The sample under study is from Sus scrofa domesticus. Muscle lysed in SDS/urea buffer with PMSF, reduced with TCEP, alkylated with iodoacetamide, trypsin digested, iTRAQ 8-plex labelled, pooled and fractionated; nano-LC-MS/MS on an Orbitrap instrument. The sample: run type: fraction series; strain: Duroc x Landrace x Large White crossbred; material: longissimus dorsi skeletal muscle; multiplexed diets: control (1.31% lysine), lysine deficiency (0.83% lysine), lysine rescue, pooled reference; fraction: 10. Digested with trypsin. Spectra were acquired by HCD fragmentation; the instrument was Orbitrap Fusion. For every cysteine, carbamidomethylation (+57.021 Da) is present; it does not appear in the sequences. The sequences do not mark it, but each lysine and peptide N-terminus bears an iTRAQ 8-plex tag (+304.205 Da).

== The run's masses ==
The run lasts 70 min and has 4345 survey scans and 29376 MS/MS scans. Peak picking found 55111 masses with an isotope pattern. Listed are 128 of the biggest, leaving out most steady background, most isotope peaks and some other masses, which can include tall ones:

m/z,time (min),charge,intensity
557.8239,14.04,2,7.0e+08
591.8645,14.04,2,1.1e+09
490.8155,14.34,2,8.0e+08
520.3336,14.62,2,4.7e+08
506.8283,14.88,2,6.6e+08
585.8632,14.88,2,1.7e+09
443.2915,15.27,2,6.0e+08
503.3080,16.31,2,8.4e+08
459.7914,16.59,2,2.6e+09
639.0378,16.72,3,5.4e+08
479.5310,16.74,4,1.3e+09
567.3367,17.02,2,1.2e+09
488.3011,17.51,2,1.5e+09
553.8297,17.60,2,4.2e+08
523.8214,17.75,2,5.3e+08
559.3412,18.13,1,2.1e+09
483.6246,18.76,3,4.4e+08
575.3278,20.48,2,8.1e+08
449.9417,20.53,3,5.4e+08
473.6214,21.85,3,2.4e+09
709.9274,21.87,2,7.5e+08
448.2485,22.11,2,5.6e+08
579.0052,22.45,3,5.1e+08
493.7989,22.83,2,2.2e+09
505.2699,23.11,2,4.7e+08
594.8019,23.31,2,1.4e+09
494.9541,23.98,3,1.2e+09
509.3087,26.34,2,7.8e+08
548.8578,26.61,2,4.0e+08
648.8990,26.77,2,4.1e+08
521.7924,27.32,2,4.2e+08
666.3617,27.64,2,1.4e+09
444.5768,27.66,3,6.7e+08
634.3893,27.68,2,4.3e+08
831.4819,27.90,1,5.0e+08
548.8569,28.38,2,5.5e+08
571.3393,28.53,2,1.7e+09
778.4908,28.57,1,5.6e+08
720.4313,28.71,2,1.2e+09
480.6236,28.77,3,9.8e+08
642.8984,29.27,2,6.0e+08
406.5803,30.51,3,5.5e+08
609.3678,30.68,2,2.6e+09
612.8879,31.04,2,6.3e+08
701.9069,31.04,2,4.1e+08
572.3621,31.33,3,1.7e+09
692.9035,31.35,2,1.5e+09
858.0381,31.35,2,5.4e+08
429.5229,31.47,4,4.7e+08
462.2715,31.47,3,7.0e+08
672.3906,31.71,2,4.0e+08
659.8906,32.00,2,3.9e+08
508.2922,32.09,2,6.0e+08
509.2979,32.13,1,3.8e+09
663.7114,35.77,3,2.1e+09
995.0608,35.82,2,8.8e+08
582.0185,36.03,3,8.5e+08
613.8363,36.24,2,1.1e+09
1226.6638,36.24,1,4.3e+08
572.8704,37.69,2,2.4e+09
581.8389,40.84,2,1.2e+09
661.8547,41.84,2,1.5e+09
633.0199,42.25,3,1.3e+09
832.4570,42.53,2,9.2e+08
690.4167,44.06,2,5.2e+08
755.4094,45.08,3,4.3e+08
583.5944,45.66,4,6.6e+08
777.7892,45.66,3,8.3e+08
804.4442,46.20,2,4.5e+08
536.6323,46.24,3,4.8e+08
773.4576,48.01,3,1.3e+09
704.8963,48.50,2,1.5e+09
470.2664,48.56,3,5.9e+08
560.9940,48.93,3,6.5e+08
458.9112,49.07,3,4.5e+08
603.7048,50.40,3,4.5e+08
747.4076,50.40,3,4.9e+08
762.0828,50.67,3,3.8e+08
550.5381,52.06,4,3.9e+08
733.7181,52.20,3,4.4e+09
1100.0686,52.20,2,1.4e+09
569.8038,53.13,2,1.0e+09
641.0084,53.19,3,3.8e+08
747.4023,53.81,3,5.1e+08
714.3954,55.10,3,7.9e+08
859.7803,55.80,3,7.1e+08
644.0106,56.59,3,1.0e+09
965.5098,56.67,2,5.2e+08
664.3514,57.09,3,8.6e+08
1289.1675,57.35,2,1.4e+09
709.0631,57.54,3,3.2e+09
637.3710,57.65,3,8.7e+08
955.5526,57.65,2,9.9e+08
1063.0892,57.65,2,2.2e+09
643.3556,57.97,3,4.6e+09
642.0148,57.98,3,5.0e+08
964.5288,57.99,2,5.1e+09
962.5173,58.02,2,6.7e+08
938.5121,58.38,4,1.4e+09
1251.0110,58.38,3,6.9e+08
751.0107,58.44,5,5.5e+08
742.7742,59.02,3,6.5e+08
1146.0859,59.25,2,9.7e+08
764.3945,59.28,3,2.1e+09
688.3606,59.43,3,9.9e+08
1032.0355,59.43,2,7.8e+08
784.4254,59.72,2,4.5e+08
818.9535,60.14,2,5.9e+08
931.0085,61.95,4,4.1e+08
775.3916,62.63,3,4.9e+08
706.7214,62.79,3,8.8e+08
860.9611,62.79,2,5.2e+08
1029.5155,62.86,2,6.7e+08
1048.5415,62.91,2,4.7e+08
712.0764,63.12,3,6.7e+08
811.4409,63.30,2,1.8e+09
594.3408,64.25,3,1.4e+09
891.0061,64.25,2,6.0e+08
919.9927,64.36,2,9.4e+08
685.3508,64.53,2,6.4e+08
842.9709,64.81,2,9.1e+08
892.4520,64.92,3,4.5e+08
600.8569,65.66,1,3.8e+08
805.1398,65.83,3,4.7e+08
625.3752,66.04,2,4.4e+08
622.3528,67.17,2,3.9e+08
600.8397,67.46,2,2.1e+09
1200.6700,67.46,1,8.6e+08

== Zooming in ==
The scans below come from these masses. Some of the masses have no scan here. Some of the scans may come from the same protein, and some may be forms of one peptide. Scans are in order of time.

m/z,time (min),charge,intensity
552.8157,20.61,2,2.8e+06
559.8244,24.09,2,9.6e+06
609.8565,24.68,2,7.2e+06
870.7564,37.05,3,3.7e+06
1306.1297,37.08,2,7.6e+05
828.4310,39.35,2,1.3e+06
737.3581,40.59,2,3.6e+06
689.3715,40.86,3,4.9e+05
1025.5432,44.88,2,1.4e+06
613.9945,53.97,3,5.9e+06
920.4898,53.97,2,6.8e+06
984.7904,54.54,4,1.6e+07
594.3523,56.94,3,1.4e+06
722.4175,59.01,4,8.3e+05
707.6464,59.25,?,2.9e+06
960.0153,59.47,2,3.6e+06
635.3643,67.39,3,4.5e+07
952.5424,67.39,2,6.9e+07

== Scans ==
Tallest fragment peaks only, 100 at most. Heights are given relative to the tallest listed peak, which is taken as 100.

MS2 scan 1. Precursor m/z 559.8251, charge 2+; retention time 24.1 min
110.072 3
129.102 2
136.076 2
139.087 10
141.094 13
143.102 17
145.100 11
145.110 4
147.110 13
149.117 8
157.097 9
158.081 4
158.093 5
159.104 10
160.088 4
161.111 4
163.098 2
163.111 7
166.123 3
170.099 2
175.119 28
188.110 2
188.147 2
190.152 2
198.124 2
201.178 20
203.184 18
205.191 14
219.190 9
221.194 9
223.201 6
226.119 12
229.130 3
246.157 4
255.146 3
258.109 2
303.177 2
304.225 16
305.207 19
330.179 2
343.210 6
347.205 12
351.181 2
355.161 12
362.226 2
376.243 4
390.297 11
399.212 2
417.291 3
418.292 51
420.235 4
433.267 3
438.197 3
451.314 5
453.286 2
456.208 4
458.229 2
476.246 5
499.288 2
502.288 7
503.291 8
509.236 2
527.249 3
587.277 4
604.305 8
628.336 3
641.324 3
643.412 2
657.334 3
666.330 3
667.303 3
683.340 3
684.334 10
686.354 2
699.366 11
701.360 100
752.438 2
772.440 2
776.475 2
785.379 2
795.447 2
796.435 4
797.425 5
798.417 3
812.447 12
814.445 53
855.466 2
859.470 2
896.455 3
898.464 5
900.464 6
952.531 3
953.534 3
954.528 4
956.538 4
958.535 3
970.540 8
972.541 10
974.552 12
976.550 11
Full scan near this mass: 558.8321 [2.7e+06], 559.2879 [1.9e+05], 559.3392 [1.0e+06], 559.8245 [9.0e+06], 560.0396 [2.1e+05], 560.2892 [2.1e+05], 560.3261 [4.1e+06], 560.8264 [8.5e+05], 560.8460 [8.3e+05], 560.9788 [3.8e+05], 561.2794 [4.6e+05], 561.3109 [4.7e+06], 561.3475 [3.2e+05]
Peak annotations: 175.12 is y1 +R, 246.16 is y2 +A, 347.21 is y3 +T, 476.25 is y4 +E, 604.31 is y5 +Q, 701.36 is y6 +P, 351.18 is y6++, 418.29 is b1 +L, 643.41 is b3 +PQ, 158.09 is y1-NH3, 229.13 is y2-NH3, 330.18 is y3-NH3, 458.23 is y4-H2O, 587.28 is y5-NH3, 683.34 is y6-H2O, 684.33 is y6-NH3, 390.30 is a1, 355.16 is PQE internal, 456.21 is PQET internal, 527.25 is PQETA internal
Best candidate: LPQETAR [strong]
From: Protein phosphatase 1 regulatory subunit 3A (PPP1R3A, A0A8D2BJC8)

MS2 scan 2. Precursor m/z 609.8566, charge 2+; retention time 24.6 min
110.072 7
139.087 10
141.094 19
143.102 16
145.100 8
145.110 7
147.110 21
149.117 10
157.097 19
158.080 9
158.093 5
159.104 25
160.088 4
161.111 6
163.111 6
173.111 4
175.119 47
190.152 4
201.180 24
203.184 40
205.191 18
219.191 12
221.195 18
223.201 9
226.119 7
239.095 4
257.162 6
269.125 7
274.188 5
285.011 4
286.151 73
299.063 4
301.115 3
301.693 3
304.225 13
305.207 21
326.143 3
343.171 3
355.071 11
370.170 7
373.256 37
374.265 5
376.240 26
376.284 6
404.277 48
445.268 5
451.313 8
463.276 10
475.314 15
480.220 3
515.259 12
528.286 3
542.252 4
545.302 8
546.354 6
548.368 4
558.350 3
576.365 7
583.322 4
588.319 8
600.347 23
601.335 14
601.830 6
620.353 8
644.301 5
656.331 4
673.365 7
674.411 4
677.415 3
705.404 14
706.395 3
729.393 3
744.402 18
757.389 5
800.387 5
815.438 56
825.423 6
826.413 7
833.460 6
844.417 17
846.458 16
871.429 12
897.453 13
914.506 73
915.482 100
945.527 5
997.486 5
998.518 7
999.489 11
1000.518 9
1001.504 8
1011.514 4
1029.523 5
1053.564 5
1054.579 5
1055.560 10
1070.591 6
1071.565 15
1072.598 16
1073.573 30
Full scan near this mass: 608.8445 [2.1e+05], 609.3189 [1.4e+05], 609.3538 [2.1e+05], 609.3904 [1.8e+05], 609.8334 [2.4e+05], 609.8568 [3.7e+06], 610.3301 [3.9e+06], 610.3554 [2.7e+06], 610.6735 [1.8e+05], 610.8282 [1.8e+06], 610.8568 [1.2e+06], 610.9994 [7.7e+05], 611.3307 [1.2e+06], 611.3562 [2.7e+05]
Peak annotations: 175.12 is y1 +R, 274.19 is y2 +V, 373.26 is y3 +V, 545.30 is y5 +GD, 673.37 is y6 +Q, 744.40 is y7 +A, 815.44 is y8 +A, 404.28 is b1 +V, 475.31 is b2 +A, 546.35 is b3 +A, 674.41 is b4 +Q, 846.46 is b6 +GD, 945.53 is b7 +V, 158.09 is y1-NH3, 257.16 is y2-NH3, 528.29 is y5-NH3, 656.33 is y6-NH3, 376.28 is a1, 601.34 is p-NH3++, 301.12 is QGD internal
Best candidate: VAAQGDVVR [very strong]
From: Bifunctional glutamate/proline--tRNA ligase (EPRS1, A0A8D1MZQ5)

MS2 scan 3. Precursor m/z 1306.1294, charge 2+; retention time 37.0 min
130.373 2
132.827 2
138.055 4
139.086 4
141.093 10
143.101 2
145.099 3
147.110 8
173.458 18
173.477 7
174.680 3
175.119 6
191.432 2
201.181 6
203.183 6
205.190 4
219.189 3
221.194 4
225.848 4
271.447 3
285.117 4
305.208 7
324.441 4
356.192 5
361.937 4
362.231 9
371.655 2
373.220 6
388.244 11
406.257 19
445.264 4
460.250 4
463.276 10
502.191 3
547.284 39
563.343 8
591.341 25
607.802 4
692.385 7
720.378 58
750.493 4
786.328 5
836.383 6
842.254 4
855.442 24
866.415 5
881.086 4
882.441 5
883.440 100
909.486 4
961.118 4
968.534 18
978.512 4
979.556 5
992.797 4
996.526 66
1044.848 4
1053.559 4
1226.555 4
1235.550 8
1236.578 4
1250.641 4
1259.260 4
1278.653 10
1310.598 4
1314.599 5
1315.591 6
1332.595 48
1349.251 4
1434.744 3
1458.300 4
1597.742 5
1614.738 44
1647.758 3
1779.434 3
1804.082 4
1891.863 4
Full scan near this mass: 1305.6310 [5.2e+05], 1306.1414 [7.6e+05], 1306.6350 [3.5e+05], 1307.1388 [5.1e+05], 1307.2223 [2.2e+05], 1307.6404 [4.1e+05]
Peak annotations: 175.12 is y1 +R, 373.22 is y3 +PT, 460.25 is y4 +S, 547.28 is y5 +S, 836.38 is y8 +SSD, 1235.55 is y12, 1332.60 is y13 +P, 1614.74 is y16 +PGQ, 406.26 is b1 +T, 463.28 is b2 +G, 591.34 is b3 +Q, 720.38 is b4 +E, 883.44 is b5 +Y, 996.53 is b6 +I, 1278.65 is b9 +PGQ, 356.19 is y3-NH3, 1314.60 is y13-H2O, 1315.59 is y13-NH3, 445.26 is b2-H2O, 866.42 is b5-NH3, 978.51 is b6-H2O, 563.34 is a3, 692.39 is a4, 968.53 is a6
Best candidate: TGQEYIPGQPPSSQSSDSSPTR selected as M+1 [very strong]
From: Bifunctional glutamate/proline--tRNA ligase (EPRS1, A0A8D1MZQ5)

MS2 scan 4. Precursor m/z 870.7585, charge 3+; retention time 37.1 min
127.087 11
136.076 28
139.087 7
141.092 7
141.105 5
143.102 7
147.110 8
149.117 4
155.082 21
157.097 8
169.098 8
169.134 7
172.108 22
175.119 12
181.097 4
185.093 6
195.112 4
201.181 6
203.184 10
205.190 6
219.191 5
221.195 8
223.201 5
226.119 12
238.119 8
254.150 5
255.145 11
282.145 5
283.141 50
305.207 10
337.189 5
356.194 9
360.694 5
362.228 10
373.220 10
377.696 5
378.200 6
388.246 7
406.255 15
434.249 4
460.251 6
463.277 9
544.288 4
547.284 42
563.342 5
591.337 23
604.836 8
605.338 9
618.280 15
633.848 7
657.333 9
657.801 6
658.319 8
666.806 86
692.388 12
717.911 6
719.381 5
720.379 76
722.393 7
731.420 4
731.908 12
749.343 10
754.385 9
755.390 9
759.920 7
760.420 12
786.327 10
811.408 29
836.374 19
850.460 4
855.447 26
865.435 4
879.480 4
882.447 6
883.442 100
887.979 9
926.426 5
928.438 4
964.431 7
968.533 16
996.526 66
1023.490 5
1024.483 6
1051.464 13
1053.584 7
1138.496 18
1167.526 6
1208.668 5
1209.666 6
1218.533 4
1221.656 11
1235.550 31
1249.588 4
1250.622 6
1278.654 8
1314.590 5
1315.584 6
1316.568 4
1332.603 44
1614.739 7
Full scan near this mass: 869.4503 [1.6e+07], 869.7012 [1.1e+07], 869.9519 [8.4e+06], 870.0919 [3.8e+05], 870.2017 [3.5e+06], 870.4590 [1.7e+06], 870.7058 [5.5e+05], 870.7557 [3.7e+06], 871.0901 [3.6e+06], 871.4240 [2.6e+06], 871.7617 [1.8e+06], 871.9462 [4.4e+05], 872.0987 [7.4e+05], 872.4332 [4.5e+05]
Peak annotations: 175.12 is y1 +R, 373.22 is y3 +PT, 460.25 is y4 +S, 547.28 is y5 +S, 749.34 is y7 +SD, 836.37 is y8 +S, 964.43 is y9 +Q, 1051.46 is y10 +S, 1138.50 is y11 +S, 1235.55 is y12 +P, 618.28 is y12++, 1332.60 is y13 +P, 666.81 is y13++, 1614.74 is y16 +PGQ, 406.26 is b1 +T, 463.28 is b2 +G, 591.34 is b3 +Q, 720.38 is b4 +E, 883.44 is b5 +Y, 996.53 is b6 +I, 1278.65 is b9 +PGQ, 356.19 is y3-NH3, 1218.53 is y12-NH3, 1314.59 is y13-H2O, 1315.58 is y13-NH3, 657.80 is y13-H2O++, 865.44 is b5-H2O, 563.34 is a3, 692.39 is a4, 855.45 is a5, 968.53 is a6, 127.09 is PG-CO internal, 155.08 is PG internal, 157.10 is PS-CO internal, 185.09 is PS internal, 195.11 is PP internal, 226.12 is QP internal, 282.15 is PPS internal, 283.14 is PGQ internal, 136.08 is immonium Y
Best candidate: TGQEYIPGQPPSSQSSDSSPTR [very strong]
From: Bifunctional glutamate/proline--tRNA ligase (EPRS1, A0A8D1MZQ5)

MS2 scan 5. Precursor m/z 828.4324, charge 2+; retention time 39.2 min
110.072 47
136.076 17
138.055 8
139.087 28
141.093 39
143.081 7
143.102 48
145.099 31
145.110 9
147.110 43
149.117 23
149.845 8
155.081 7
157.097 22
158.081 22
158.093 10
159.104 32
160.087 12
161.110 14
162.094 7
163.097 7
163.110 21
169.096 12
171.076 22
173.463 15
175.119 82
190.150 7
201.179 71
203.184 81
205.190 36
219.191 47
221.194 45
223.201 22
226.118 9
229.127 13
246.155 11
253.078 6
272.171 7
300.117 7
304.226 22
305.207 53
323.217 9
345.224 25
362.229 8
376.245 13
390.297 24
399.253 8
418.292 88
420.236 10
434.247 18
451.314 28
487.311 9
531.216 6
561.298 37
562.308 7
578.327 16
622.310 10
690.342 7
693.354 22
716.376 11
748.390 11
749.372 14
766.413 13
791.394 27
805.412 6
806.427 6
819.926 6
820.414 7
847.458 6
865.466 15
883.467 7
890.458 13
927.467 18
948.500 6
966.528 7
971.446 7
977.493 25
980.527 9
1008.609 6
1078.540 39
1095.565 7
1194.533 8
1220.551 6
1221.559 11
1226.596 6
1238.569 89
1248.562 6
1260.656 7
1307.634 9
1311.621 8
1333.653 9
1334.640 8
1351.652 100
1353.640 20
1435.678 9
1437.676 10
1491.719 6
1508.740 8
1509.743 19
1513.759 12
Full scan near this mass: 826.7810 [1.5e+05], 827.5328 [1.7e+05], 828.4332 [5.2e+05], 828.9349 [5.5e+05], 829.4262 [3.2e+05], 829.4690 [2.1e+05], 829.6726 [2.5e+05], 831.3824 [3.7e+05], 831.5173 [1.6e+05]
Peak annotations: 175.12 is y1 +R, 246.16 is y2 +A, 345.22 is y3 +V, 561.30 is y5 +SE, 690.34 is y6 +E, 791.39 is y7 +T, 890.46 is y8 +V, 977.49 is y9 +S, 1078.54 is y10 +T, 1238.57 is y11 +C, 418.29 is b1 +L, 578.33 is b2 +C, 766.41 is b4 +TS, 865.47 is b5 +V, 966.53 is b6 +T, 1095.57 is b7 +E, 158.09 is y1-NH3, 229.13 is y2-NH3, 1220.55 is y11-H2O, 1221.56 is y11-NH3, 748.39 is b4-H2O, 847.46 is b5-H2O, 948.50 is b6-H2O, 390.30 is a1, 819.93 is p-NH3++
Best candidate: LCTSVTESEVAR [very strong]
From: Mitochondrial-processing peptidase subunit beta (A0A8D1A806)

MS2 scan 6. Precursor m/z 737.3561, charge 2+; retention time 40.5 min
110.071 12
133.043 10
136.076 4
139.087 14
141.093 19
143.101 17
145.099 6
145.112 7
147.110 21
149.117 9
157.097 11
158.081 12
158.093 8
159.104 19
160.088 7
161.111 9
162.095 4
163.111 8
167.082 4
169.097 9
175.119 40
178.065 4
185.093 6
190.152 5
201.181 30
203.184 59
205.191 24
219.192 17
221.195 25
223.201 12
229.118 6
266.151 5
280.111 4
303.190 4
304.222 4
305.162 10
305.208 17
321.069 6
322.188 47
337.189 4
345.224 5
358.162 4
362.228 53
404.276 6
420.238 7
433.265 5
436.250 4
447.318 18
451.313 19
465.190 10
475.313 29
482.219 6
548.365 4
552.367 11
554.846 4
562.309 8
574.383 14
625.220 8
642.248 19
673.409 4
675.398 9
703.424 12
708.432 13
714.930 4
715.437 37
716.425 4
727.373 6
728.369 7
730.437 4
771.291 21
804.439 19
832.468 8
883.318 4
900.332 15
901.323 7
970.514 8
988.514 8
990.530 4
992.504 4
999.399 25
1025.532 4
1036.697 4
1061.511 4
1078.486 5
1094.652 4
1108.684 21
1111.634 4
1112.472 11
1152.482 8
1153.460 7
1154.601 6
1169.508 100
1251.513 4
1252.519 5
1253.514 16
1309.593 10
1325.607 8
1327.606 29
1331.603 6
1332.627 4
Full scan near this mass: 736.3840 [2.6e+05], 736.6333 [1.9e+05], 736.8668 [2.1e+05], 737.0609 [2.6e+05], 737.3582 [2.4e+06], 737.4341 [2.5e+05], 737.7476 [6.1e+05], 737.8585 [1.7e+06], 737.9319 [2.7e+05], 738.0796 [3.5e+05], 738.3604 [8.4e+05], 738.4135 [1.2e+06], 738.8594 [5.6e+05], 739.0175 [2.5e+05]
Peak annotations: 175.12 is y1 +R, 322.19 is y2 +F, 482.22 is y3 +C, 642.25 is y4 +C, 771.29 is y5 +E, 900.33 is y6 +E, 999.40 is y7 +V, 1112.47 is y8 +I, 362.23 is b1 +G, 475.31 is b2 +I, 574.38 is b3 +V, 703.42 is b4 +E, 832.47 is b5 +E, 992.50 is b6 +C, 158.09 is y1-NH3, 305.16 is y2-NH3, 465.19 is y3-NH3, 625.22 is y4-NH3, 883.32 is y6-NH3, 447.32 is a2, 728.37 is p-H2O++, 358.16 is VEE internal, 133.04 is immonium C(cam)
Best candidate: GIVEECCFR [very strong]
From: Insulin-like growth factor 2 (IGF2, P23695)

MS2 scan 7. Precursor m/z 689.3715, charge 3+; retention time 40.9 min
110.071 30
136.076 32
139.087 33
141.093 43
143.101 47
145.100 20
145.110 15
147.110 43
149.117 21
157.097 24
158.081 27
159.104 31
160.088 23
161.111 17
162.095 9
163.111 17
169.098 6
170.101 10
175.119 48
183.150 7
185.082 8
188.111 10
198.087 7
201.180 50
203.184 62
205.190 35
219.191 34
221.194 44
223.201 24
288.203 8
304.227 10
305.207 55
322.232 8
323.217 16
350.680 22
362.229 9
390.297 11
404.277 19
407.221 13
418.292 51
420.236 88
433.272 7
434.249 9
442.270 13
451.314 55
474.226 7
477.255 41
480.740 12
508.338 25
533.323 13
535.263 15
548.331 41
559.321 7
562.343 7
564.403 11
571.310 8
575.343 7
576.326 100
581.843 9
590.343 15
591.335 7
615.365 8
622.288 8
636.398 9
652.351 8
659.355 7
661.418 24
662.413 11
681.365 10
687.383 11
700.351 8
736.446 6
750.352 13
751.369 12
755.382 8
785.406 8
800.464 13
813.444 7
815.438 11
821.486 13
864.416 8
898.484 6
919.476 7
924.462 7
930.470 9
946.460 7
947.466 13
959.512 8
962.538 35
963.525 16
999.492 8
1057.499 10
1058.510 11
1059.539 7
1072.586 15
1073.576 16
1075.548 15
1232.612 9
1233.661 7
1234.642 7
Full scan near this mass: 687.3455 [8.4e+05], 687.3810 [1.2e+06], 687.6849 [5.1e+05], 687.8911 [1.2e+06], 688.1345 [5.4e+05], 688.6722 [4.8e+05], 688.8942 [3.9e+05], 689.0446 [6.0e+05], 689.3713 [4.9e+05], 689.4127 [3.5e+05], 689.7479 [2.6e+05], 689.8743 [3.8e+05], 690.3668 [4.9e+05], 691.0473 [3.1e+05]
Peak annotations: 451.31 is y1 +K, 564.40 is y2 +L, 821.49 is y4 +PC, 442.27 is b1 +H, 571.31 is b2 +E, 700.35 is b3 +E, 350.68 is b3++, 813.44 is b4 +L, 407.22 is b4++, 480.74 is b5++ +M[+15.9949], 1073.58 is b6 +L, 919.48 is y5-NH3, 110.07 is immonium H
Best candidate: HEELM[+15.9949]LGDPCLK [strong]
From: Bifunctional glutamate/proline--tRNA ligase (EPRS1, A0A8D1MZQ5)

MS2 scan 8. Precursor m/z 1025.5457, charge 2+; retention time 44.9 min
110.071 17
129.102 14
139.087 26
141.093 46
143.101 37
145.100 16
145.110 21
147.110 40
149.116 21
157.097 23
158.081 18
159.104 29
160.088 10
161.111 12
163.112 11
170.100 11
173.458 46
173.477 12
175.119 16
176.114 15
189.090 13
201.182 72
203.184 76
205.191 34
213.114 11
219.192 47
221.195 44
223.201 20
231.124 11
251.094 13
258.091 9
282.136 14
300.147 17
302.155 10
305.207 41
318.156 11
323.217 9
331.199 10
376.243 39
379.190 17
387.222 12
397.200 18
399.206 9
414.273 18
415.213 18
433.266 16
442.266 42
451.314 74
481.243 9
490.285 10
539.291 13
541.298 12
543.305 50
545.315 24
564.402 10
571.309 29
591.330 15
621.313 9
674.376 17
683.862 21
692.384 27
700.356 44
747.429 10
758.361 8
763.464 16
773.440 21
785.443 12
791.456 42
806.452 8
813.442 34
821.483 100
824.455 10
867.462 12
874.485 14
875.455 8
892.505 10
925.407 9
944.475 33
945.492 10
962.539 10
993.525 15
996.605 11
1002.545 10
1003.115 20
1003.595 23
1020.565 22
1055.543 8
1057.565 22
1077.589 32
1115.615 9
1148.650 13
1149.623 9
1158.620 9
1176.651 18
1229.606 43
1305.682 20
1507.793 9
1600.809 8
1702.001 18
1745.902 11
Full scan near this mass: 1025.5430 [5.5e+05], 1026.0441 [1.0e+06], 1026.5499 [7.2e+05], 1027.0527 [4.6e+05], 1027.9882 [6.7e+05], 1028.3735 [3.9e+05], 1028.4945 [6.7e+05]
Compared with scan 7, this peptide measures about 16.02 Da lighter. The peaks in common include scan 7's b1, b2, b3, b4, y1, y2 and y4. Moved by the same mass: that scan's b6 to 1057.57.
Peak annotations: 451.31 is y1 +K, 564.40 is y2 +L, 821.48 is y4 +PC, 993.53 is y6 +GD, 442.27 is b1 +H, 571.31 is b2 +E, 700.36 is b3 +E, 813.44 is b4 +L, 944.48 is b5 +M, 1057.57 is b6 +L, 1229.61 is b8 +GD, 414.27 is a1, 543.31 is a2, 785.44 is a4, 110.07 is immonium H
Best candidate: HEELMLGDPCLK [very strong]
From: Bifunctional glutamate/proline--tRNA ligase (EPRS1, A0A8D1MZQ5)

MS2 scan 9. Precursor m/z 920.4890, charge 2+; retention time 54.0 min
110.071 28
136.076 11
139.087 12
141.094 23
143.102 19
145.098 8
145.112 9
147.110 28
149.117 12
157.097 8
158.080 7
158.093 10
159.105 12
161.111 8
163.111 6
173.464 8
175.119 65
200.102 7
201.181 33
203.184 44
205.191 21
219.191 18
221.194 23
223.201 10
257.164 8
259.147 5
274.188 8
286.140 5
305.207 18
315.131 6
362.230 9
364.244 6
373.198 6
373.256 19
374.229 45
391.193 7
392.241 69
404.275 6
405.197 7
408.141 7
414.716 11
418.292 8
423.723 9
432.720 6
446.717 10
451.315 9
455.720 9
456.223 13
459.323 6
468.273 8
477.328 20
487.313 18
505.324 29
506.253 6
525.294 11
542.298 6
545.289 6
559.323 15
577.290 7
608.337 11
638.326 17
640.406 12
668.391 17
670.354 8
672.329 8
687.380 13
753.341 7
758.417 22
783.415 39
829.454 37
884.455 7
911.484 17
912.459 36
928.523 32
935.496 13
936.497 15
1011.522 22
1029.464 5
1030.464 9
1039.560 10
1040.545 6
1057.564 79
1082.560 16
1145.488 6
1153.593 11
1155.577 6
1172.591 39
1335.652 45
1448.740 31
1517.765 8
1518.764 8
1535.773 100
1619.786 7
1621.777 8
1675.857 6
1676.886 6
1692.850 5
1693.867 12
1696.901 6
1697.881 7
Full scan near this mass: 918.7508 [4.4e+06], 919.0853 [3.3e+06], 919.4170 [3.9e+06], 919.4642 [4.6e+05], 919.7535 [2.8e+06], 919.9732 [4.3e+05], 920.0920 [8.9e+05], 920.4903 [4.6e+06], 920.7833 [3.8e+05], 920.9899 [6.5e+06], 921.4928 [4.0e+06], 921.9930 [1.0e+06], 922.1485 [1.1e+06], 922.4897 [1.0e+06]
Peak annotations: 175.12 is y1 +R, 274.19 is y2 +V, 373.26 is y3 +V, 559.32 is y5 +GE, 687.38 is y6 +Q, 758.42 is y7 +A, 829.45 is y8 +A, 928.52 is y9 +V, 1057.56 is y10 +E, 1172.59 is y11 +D, 1335.65 is y12 +Y, 1448.74 is y13 +L, 392.24 is b1 +S, 505.32 is b2 +L, 668.39 is b3 +Y, 783.42 is b4 +D, 912.46 is b5 +E, 1011.52 is b6 +V, 1082.56 is b7 +A, 1153.59 is b8 +A, 158.09 is y1-NH3, 257.16 is y2-NH3, 542.30 is y5-NH3, 670.35 is y6-NH3, 1039.56 is y10-H2O, 1040.55 is y10-NH3, 1155.58 is y11-NH3, 487.31 is b2-H2O, 477.33 is a2, 911.48 is p-H2O++, 200.10 is AQ internal, 286.14 is GEV internal, 315.13 is QGE internal, 408.14 is YDE internal, 136.08 is immonium Y
Best candidate: SLYDEVAAQGEVVR [very strong]
From: Bifunctional glutamate/proline--tRNA ligase (EPRS1, A0A8D1MZQ5)

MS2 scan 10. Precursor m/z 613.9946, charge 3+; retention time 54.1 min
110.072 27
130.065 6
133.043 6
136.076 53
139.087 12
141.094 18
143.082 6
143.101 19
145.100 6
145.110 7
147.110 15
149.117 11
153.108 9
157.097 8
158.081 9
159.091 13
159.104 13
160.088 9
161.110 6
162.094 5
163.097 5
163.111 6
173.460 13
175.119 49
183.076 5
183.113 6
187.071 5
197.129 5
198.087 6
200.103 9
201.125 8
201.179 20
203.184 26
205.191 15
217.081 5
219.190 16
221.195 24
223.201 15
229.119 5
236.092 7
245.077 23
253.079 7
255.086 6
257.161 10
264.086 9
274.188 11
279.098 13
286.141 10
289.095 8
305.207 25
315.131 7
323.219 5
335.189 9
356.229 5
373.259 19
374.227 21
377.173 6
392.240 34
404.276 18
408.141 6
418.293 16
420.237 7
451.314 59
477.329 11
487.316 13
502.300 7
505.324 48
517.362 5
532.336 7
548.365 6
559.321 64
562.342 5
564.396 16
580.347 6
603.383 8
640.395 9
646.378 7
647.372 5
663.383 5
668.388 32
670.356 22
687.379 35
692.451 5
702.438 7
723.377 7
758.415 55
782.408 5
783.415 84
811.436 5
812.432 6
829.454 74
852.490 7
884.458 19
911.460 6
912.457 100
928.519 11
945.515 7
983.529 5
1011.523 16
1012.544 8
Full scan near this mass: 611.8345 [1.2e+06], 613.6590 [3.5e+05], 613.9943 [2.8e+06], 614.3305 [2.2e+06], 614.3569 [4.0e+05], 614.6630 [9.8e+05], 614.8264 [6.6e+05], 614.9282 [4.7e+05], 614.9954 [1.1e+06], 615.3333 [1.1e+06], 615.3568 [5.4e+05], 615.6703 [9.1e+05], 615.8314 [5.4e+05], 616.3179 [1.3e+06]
Same neutral mass as scan 9, in a different charge state and at about the same time. Shared peaks include scan 9's y1, y2, y3, y5, y6, y7, y8 and y9.
Peak annotations: 175.12 is y1 +R, 274.19 is y2 +V, 373.26 is y3 +V, 502.30 is y4 +E, 559.32 is y5 +G, 687.38 is y6 +Q, 758.42 is y7 +A, 829.45 is y8 +A, 928.52 is y9 +V, 392.24 is b1 +S, 505.32 is b2 +L, 668.39 is b3 +Y, 783.42 is b4 +D, 912.46 is b5 +E, 1011.52 is b6 +V, 257.16 is y2-NH3, 356.23 is y3-NH3, 670.36 is y6-NH3, 335.19 is y6-H2O++, 811.44 is y8-H2O, 812.43 is y8-NH3, 487.32 is b2-H2O, 477.33 is a2, 640.40 is a3, 983.53 is a6, 143.08 is AA internal, 187.07 is GE internal, 200.10 is AQ internal, 201.13 is EV-CO internal, 217.08 is DE-CO internal, 229.12 is EV internal, 245.08 is DE internal, 279.10 is YD internal, 286.14 is GEV internal, 315.13 is QGE internal, 408.14 is YDE internal, 136.08 is immonium Y
Best candidate: SLYDEVAAQGEVVR [very strong]
From: Bifunctional glutamate/proline--tRNA ligase (EPRS1, A0A8D1MZQ5)

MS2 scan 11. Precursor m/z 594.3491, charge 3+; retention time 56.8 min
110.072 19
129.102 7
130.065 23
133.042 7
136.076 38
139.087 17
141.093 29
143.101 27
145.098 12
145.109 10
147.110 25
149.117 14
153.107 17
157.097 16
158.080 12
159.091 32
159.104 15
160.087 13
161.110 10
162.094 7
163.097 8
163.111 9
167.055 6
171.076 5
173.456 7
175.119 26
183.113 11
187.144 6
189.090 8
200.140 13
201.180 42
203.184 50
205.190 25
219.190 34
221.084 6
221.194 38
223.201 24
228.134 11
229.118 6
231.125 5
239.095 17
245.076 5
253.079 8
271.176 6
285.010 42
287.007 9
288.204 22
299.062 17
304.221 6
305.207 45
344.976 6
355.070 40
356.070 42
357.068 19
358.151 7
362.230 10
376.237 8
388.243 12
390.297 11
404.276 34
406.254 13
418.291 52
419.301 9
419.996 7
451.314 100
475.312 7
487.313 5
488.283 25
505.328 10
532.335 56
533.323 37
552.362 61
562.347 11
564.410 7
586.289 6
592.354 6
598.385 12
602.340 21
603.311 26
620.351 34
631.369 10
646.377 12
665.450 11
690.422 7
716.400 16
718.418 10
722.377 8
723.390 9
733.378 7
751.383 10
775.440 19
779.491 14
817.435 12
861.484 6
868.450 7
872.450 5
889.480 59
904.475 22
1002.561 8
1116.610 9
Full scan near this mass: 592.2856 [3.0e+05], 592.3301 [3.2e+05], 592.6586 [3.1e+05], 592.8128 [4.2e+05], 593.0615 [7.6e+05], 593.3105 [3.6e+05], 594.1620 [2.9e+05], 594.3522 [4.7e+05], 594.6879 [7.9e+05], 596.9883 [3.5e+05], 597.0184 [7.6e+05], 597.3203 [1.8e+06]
Peak annotations: 451.31 is y1 +K, 552.36 is y2 +T, 665.45 is y3 +I, 779.49 is y4 +N, 418.29 is b1 +I, 532.34 is b2 +N, 718.42 is b3 +W, 775.44 is b4 +G, 889.48 is b5 +N, 1002.56 is b6 +I, 1116.61 is b7 +N, 872.45 is b5-NH3, 390.30 is a1, 690.42 is a3, 861.48 is a5, 358.15 is NWG internal, 159.09 is immonium W
Best candidate: INWGNINITK [very strong]
From: Bifunctional glutamate/proline--tRNA ligase (EPRS1, A0A8D1MZQ5)

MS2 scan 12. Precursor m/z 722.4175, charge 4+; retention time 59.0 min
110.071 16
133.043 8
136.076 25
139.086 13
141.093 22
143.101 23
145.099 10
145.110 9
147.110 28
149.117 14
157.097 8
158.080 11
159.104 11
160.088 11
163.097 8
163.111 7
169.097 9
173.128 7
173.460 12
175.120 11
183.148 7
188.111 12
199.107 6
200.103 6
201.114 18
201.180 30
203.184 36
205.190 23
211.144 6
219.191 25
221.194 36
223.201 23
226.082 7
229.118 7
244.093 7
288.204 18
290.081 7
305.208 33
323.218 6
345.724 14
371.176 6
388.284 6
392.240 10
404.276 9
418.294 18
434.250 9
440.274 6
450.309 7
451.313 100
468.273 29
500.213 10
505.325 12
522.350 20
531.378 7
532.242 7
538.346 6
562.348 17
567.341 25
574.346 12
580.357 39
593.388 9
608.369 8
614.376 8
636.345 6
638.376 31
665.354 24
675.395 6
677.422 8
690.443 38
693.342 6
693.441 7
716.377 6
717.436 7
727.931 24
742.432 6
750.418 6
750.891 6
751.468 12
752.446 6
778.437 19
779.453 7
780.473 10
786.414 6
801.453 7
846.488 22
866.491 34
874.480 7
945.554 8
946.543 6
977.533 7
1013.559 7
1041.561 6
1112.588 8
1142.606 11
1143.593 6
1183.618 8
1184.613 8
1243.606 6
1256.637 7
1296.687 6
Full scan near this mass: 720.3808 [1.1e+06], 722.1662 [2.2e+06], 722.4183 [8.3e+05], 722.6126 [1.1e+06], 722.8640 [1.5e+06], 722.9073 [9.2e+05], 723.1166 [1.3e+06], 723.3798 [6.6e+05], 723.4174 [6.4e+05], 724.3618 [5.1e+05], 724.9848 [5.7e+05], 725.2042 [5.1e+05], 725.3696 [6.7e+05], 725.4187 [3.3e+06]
Peak annotations: 451.31 is y1 +K, 522.35 is y2 +A, 593.39 is y3 +A, 690.44 is y4 +P, 345.72 is y4++, 392.24 is b1 +S, 505.33 is b2 +L, 665.35 is b3 +C, 778.44 is b4 +I, 727.93 is b7++ +PFK, 977.53 is b11++, 500.21 is PLCE internal, 677.42 is PFK internal, 133.04 is immonium C(cam), 305.21 is cleaved tag
Best candidate: SLCIPFKPLCELQPAAK selected as M+2 [strong]
From: Bifunctional glutamate/proline--tRNA ligase (EPRS1, A0A8D1MZQ5)

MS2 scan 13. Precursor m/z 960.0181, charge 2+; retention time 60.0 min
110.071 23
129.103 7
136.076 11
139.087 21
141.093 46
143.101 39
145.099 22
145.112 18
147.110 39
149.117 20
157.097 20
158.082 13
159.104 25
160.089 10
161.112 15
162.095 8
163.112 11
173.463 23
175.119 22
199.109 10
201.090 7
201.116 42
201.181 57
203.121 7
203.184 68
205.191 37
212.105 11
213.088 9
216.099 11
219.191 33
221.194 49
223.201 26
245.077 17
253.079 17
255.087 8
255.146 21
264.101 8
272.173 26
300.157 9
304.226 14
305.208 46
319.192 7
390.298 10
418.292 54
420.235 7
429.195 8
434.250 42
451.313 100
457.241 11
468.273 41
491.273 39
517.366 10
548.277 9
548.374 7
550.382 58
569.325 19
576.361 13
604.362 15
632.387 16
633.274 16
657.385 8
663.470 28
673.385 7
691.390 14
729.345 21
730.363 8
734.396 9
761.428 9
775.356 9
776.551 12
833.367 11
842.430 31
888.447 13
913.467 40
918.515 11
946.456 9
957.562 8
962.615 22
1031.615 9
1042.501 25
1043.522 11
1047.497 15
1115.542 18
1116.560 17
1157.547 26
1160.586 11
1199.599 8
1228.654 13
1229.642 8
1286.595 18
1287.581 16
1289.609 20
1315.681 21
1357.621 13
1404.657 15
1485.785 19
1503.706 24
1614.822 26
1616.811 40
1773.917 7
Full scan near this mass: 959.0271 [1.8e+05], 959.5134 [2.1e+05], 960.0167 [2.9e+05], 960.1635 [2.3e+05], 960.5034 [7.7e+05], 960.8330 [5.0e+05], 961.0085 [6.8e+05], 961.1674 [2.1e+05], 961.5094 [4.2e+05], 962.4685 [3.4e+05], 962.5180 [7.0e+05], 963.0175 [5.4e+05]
Peak annotations: 175.12 is y1 +R, 272.17 is y2 +P, 775.36 is y7, 888.45 is y8 +L, 1115.54 is y11 +GGI, 1228.65 is y12 +L, 1315.68 is y13 +S, 1485.79 is y15 +GI, 434.25 is b1 +E, 491.27 is b2 +G, 604.36 is b3 +I, 691.39 is b4 +S, 918.52 is b7 +LGG, 1031.62 is b8 +I, 255.15 is y2-NH3, 734.40 is y15-H2O++, 673.39 is b4-H2O, 576.36 is a3
Best candidate: EGISLGGILGQACSPR [very strong]
From: Protein phosphatase 1 regulatory subunit 3A (PPP1R3A, A0A8D2BJC8)

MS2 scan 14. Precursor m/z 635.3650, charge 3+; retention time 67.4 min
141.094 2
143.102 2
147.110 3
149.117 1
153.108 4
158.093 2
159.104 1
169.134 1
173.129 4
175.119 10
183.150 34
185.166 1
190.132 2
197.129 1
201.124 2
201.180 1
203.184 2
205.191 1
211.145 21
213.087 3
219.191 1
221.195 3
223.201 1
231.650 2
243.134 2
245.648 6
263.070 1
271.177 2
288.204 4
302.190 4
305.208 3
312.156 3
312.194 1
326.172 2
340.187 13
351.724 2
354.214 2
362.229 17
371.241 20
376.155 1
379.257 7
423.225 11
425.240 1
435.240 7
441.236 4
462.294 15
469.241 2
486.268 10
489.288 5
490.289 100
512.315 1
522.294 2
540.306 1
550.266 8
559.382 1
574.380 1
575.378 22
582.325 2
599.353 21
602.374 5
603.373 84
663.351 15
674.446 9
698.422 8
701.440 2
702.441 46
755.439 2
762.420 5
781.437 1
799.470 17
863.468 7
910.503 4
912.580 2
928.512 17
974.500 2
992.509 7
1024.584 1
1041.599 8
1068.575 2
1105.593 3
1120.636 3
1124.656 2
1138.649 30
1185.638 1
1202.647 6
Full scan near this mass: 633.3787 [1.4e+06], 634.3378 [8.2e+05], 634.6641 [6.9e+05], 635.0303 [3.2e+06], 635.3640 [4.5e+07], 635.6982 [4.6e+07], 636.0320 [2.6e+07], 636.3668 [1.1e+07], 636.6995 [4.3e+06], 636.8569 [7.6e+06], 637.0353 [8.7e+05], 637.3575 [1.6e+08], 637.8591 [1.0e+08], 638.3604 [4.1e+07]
Peak annotations: 175.12 is y1 +R, 288.20 is y2 +L, 435.24 is y3 +M[+15.9949], 550.27 is y4 +D, 663.35 is y5 +L, 762.42 is y6 +V, 863.47 is y7 +T, 992.51 is y8 +E, 1105.59 is y9 +L, 1202.65 is y10 +P, 490.29 is b2 +GQ, 603.37 is b3 +L, 702.44 is b4 +V, 912.58 is b6 +PL, 158.09 is y1-NH3, 271.18 is y2-NH3, 371.24 is y3-CH4SO, 486.27 is y4-CH4SO, 599.35 is y5-CH4SO, 698.42 is y6-CH4SO, 799.47 is y7-CH4SO, 928.51 is y8-CH4SO, 974.50 is y8-H2O, 1041.60 is y9-CH4SO, 1138.65 is y10-CH4SO, 1124.66 is b8-H2O, 462.29 is a2, 575.38 is a3, 169.13 is VP-CO internal, 173.13 is TV-CO internal, 183.15 is PL-CO internal, 197.13 is VP internal, 201.12 is TV internal, 211.15 is PL internal, 243.13 is LE internal, 263.07 is DM[+15.9949] internal, 340.19 is PLE internal, 376.16 is LDM[+15.9949] internal, 441.24 is PLET internal, 540.31 is PLETV internal
Best candidate: GQLVPLETVLDM[+15.9949]LR [very strong]
From: Adenylate kinase isoenzyme 1 (AK1, P00571)

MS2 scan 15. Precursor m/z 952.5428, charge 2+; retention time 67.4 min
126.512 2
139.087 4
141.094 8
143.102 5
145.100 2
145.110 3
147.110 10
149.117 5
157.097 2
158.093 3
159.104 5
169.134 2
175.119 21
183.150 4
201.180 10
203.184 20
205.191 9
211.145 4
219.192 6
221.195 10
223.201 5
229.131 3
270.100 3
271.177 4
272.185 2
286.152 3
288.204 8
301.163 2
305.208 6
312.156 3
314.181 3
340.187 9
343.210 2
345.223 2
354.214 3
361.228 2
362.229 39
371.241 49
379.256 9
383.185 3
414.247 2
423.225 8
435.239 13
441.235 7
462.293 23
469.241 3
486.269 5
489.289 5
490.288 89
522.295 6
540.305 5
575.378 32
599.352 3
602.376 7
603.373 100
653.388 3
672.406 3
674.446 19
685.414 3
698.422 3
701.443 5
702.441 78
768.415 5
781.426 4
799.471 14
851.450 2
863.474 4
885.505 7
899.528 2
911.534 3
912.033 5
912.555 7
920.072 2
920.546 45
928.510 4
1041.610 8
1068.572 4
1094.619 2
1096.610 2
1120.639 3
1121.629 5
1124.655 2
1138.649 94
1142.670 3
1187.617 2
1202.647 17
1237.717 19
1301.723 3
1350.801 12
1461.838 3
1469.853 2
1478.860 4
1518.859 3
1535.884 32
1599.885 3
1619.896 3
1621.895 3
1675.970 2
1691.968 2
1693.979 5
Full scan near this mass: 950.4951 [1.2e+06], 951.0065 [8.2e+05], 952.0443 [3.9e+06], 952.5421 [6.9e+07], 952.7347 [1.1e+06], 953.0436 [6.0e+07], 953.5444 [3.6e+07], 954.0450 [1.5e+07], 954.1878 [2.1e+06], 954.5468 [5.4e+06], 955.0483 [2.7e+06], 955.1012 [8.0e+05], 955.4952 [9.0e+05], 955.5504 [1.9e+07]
Same neutral mass as scan 14, in a different charge state and at about the same time. The peaks in common include that scan's b2, b3, b4, y1, y2, y3, y7 and y10.
Peak annotations: 175.12 is y1 +R, 288.20 is y2 +L, 435.24 is y3 +M[+15.9949], 863.47 is y7, 1202.65 is y10 +PLE, 1301.72 is y11 +V, 362.23 is b1 +G, 490.29 is b2 +Q, 603.37 is b3 +L, 702.44 is b4 +V, 1041.61 is b7 +PLE, 1142.67 is b8 +T, 1469.85 is b11 +VLD, 158.09 is y1-NH3, 271.18 is y2-NH3, 371.24 is y3-CH4SO, 486.27 is y4-CH4SO, 599.35 is y5-CH4SO, 698.42 is y6-CH4SO, 799.47 is y7-CH4SO, 423.23 is y7-H2O++, 928.51 is y8-CH4SO, 1138.65 is y10-CH4SO, 1237.72 is y11-CH4SO, 1350.80 is y12-CH4SO, 1478.86 is y13-CH4SO, 685.41 is b4-NH3, 1124.66 is b8-H2O, 1599.89 is b12-NH3, 462.29 is a2, 575.38 is a3, 674.45 is a4, 920.55 is p-CH4SO++, 183.15 is PL-CO internal, 211.15 is PL internal, 340.19 is PLE internal, 441.24 is PLET internal, 540.31 is PLETV internal, 653.39 is PLETVL internal
Best candidate: GQLVPLETVLDM[+15.9949]LR [very strong]
From: Adenylate kinase isoenzyme 1 (AK1, P00571)

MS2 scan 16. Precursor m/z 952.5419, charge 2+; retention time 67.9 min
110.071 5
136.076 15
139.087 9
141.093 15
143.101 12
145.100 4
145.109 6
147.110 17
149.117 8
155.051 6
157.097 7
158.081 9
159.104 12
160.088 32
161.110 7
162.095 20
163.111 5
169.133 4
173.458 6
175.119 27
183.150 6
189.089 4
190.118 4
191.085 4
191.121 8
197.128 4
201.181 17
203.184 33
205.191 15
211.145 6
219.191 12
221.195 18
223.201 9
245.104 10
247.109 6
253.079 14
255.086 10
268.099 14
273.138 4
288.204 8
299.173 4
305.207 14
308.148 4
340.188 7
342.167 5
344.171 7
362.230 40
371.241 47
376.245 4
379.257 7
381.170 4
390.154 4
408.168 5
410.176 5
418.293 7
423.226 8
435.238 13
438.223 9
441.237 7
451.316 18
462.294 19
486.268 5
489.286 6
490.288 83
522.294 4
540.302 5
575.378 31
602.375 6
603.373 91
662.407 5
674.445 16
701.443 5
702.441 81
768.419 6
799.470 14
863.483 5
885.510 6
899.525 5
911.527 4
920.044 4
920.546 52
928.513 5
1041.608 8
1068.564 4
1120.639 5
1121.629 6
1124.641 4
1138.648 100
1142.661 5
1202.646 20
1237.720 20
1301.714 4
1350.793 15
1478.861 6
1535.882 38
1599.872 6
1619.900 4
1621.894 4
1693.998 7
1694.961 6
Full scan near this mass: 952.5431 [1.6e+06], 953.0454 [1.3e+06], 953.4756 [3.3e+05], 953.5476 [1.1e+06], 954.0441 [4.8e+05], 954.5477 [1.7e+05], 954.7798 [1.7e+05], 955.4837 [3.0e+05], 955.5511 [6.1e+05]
Same precursor as scan 15. Shared peaks include that scan's b4, b7, b8, y1, y2, y3, y10 and y11.
Peak annotations: 175.12 is y1 +R, 288.20 is y2 +L, 435.24 is y3 +M[+15.9949], 1202.65 is y10, 1301.71 is y11 +V, 362.23 is b1 +G, 490.29 is b2 +Q, 603.37 is b3 +L, 702.44 is b4 +V, 1041.61 is b7 +PLE, 1142.66 is b8 +T, 371.24 is y3-CH4SO, 486.27 is y4-CH4SO, 423.23 is y7-H2O++, 1350.79 is y12-CH4SO, 1124.64 is b8-H2O, 1599.87 is b12-NH3, 462.29 is a2, 575.38 is a3, 674.45 is a4, 920.55 is p-CH4SO++, 540.30 is PLETV internal
Best candidate: GQLVPLETVLDM[+15.9949]LR [very strong]
From: Adenylate kinase isoenzyme 1 (AK1, P00571)

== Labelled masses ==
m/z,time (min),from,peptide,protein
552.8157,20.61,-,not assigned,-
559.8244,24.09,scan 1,LPQETAR,PPP1R3A
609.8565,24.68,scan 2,VAAQGDVVR,EPRS1
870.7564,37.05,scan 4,TGQEYIPGQPPSSQSSDSSPTR,EPRS1
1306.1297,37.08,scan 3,TGQEYIPGQPPSSQSSDSSPTR selected as M+1,EPRS1
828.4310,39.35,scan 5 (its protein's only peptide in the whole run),LCTSVTESEVAR,Mitochondrial-processing peptidase subunit beta (A0A8D1A806) (rests on one peptide)
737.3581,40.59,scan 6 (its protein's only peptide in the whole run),GIVEECCFR,IGF2 (rests on one peptide)
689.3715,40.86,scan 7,HEELM[+15.9949]LGDPCLK,EPRS1
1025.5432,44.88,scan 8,HEELMLGDPCLK,EPRS1
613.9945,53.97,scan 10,SLYDEVAAQGEVVR,EPRS1
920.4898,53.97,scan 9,SLYDEVAAQGEVVR,EPRS1
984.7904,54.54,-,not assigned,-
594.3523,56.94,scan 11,INWGNINITK,EPRS1
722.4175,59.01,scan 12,SLCIPFKPLCELQPAAK selected as M+2,EPRS1
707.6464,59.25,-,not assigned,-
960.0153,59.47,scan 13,EGISLGGILGQACSPR,PPP1R3A
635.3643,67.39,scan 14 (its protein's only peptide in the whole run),GQLVPLETVLDM[+15.9949]LR,AK1 (rests on one peptide)
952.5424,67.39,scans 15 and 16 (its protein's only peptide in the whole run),GQLVPLETVLDM[+15.9949]LR,AK1 (rests on one peptide)

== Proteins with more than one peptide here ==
- Scans 1 and 13: 2 peptides of Protein phosphatase 1 regulatory subunit 3A (PPP1R3A, A0A8D2BJC8). These scans cover residues 601-616 and 752-758 of its 1096 residues.
- Scans 2, 3, 4, 7, 8, 9, 10, 11 and 12: 6 peptides of Bifunctional glutamate/proline--tRNA ligase (EPRS1, A0A8D1MZQ5). These scans cover residues 601-610, 683-694, 789-797, 857-870, 900-921 and 1510-1526 of its 1544 residues.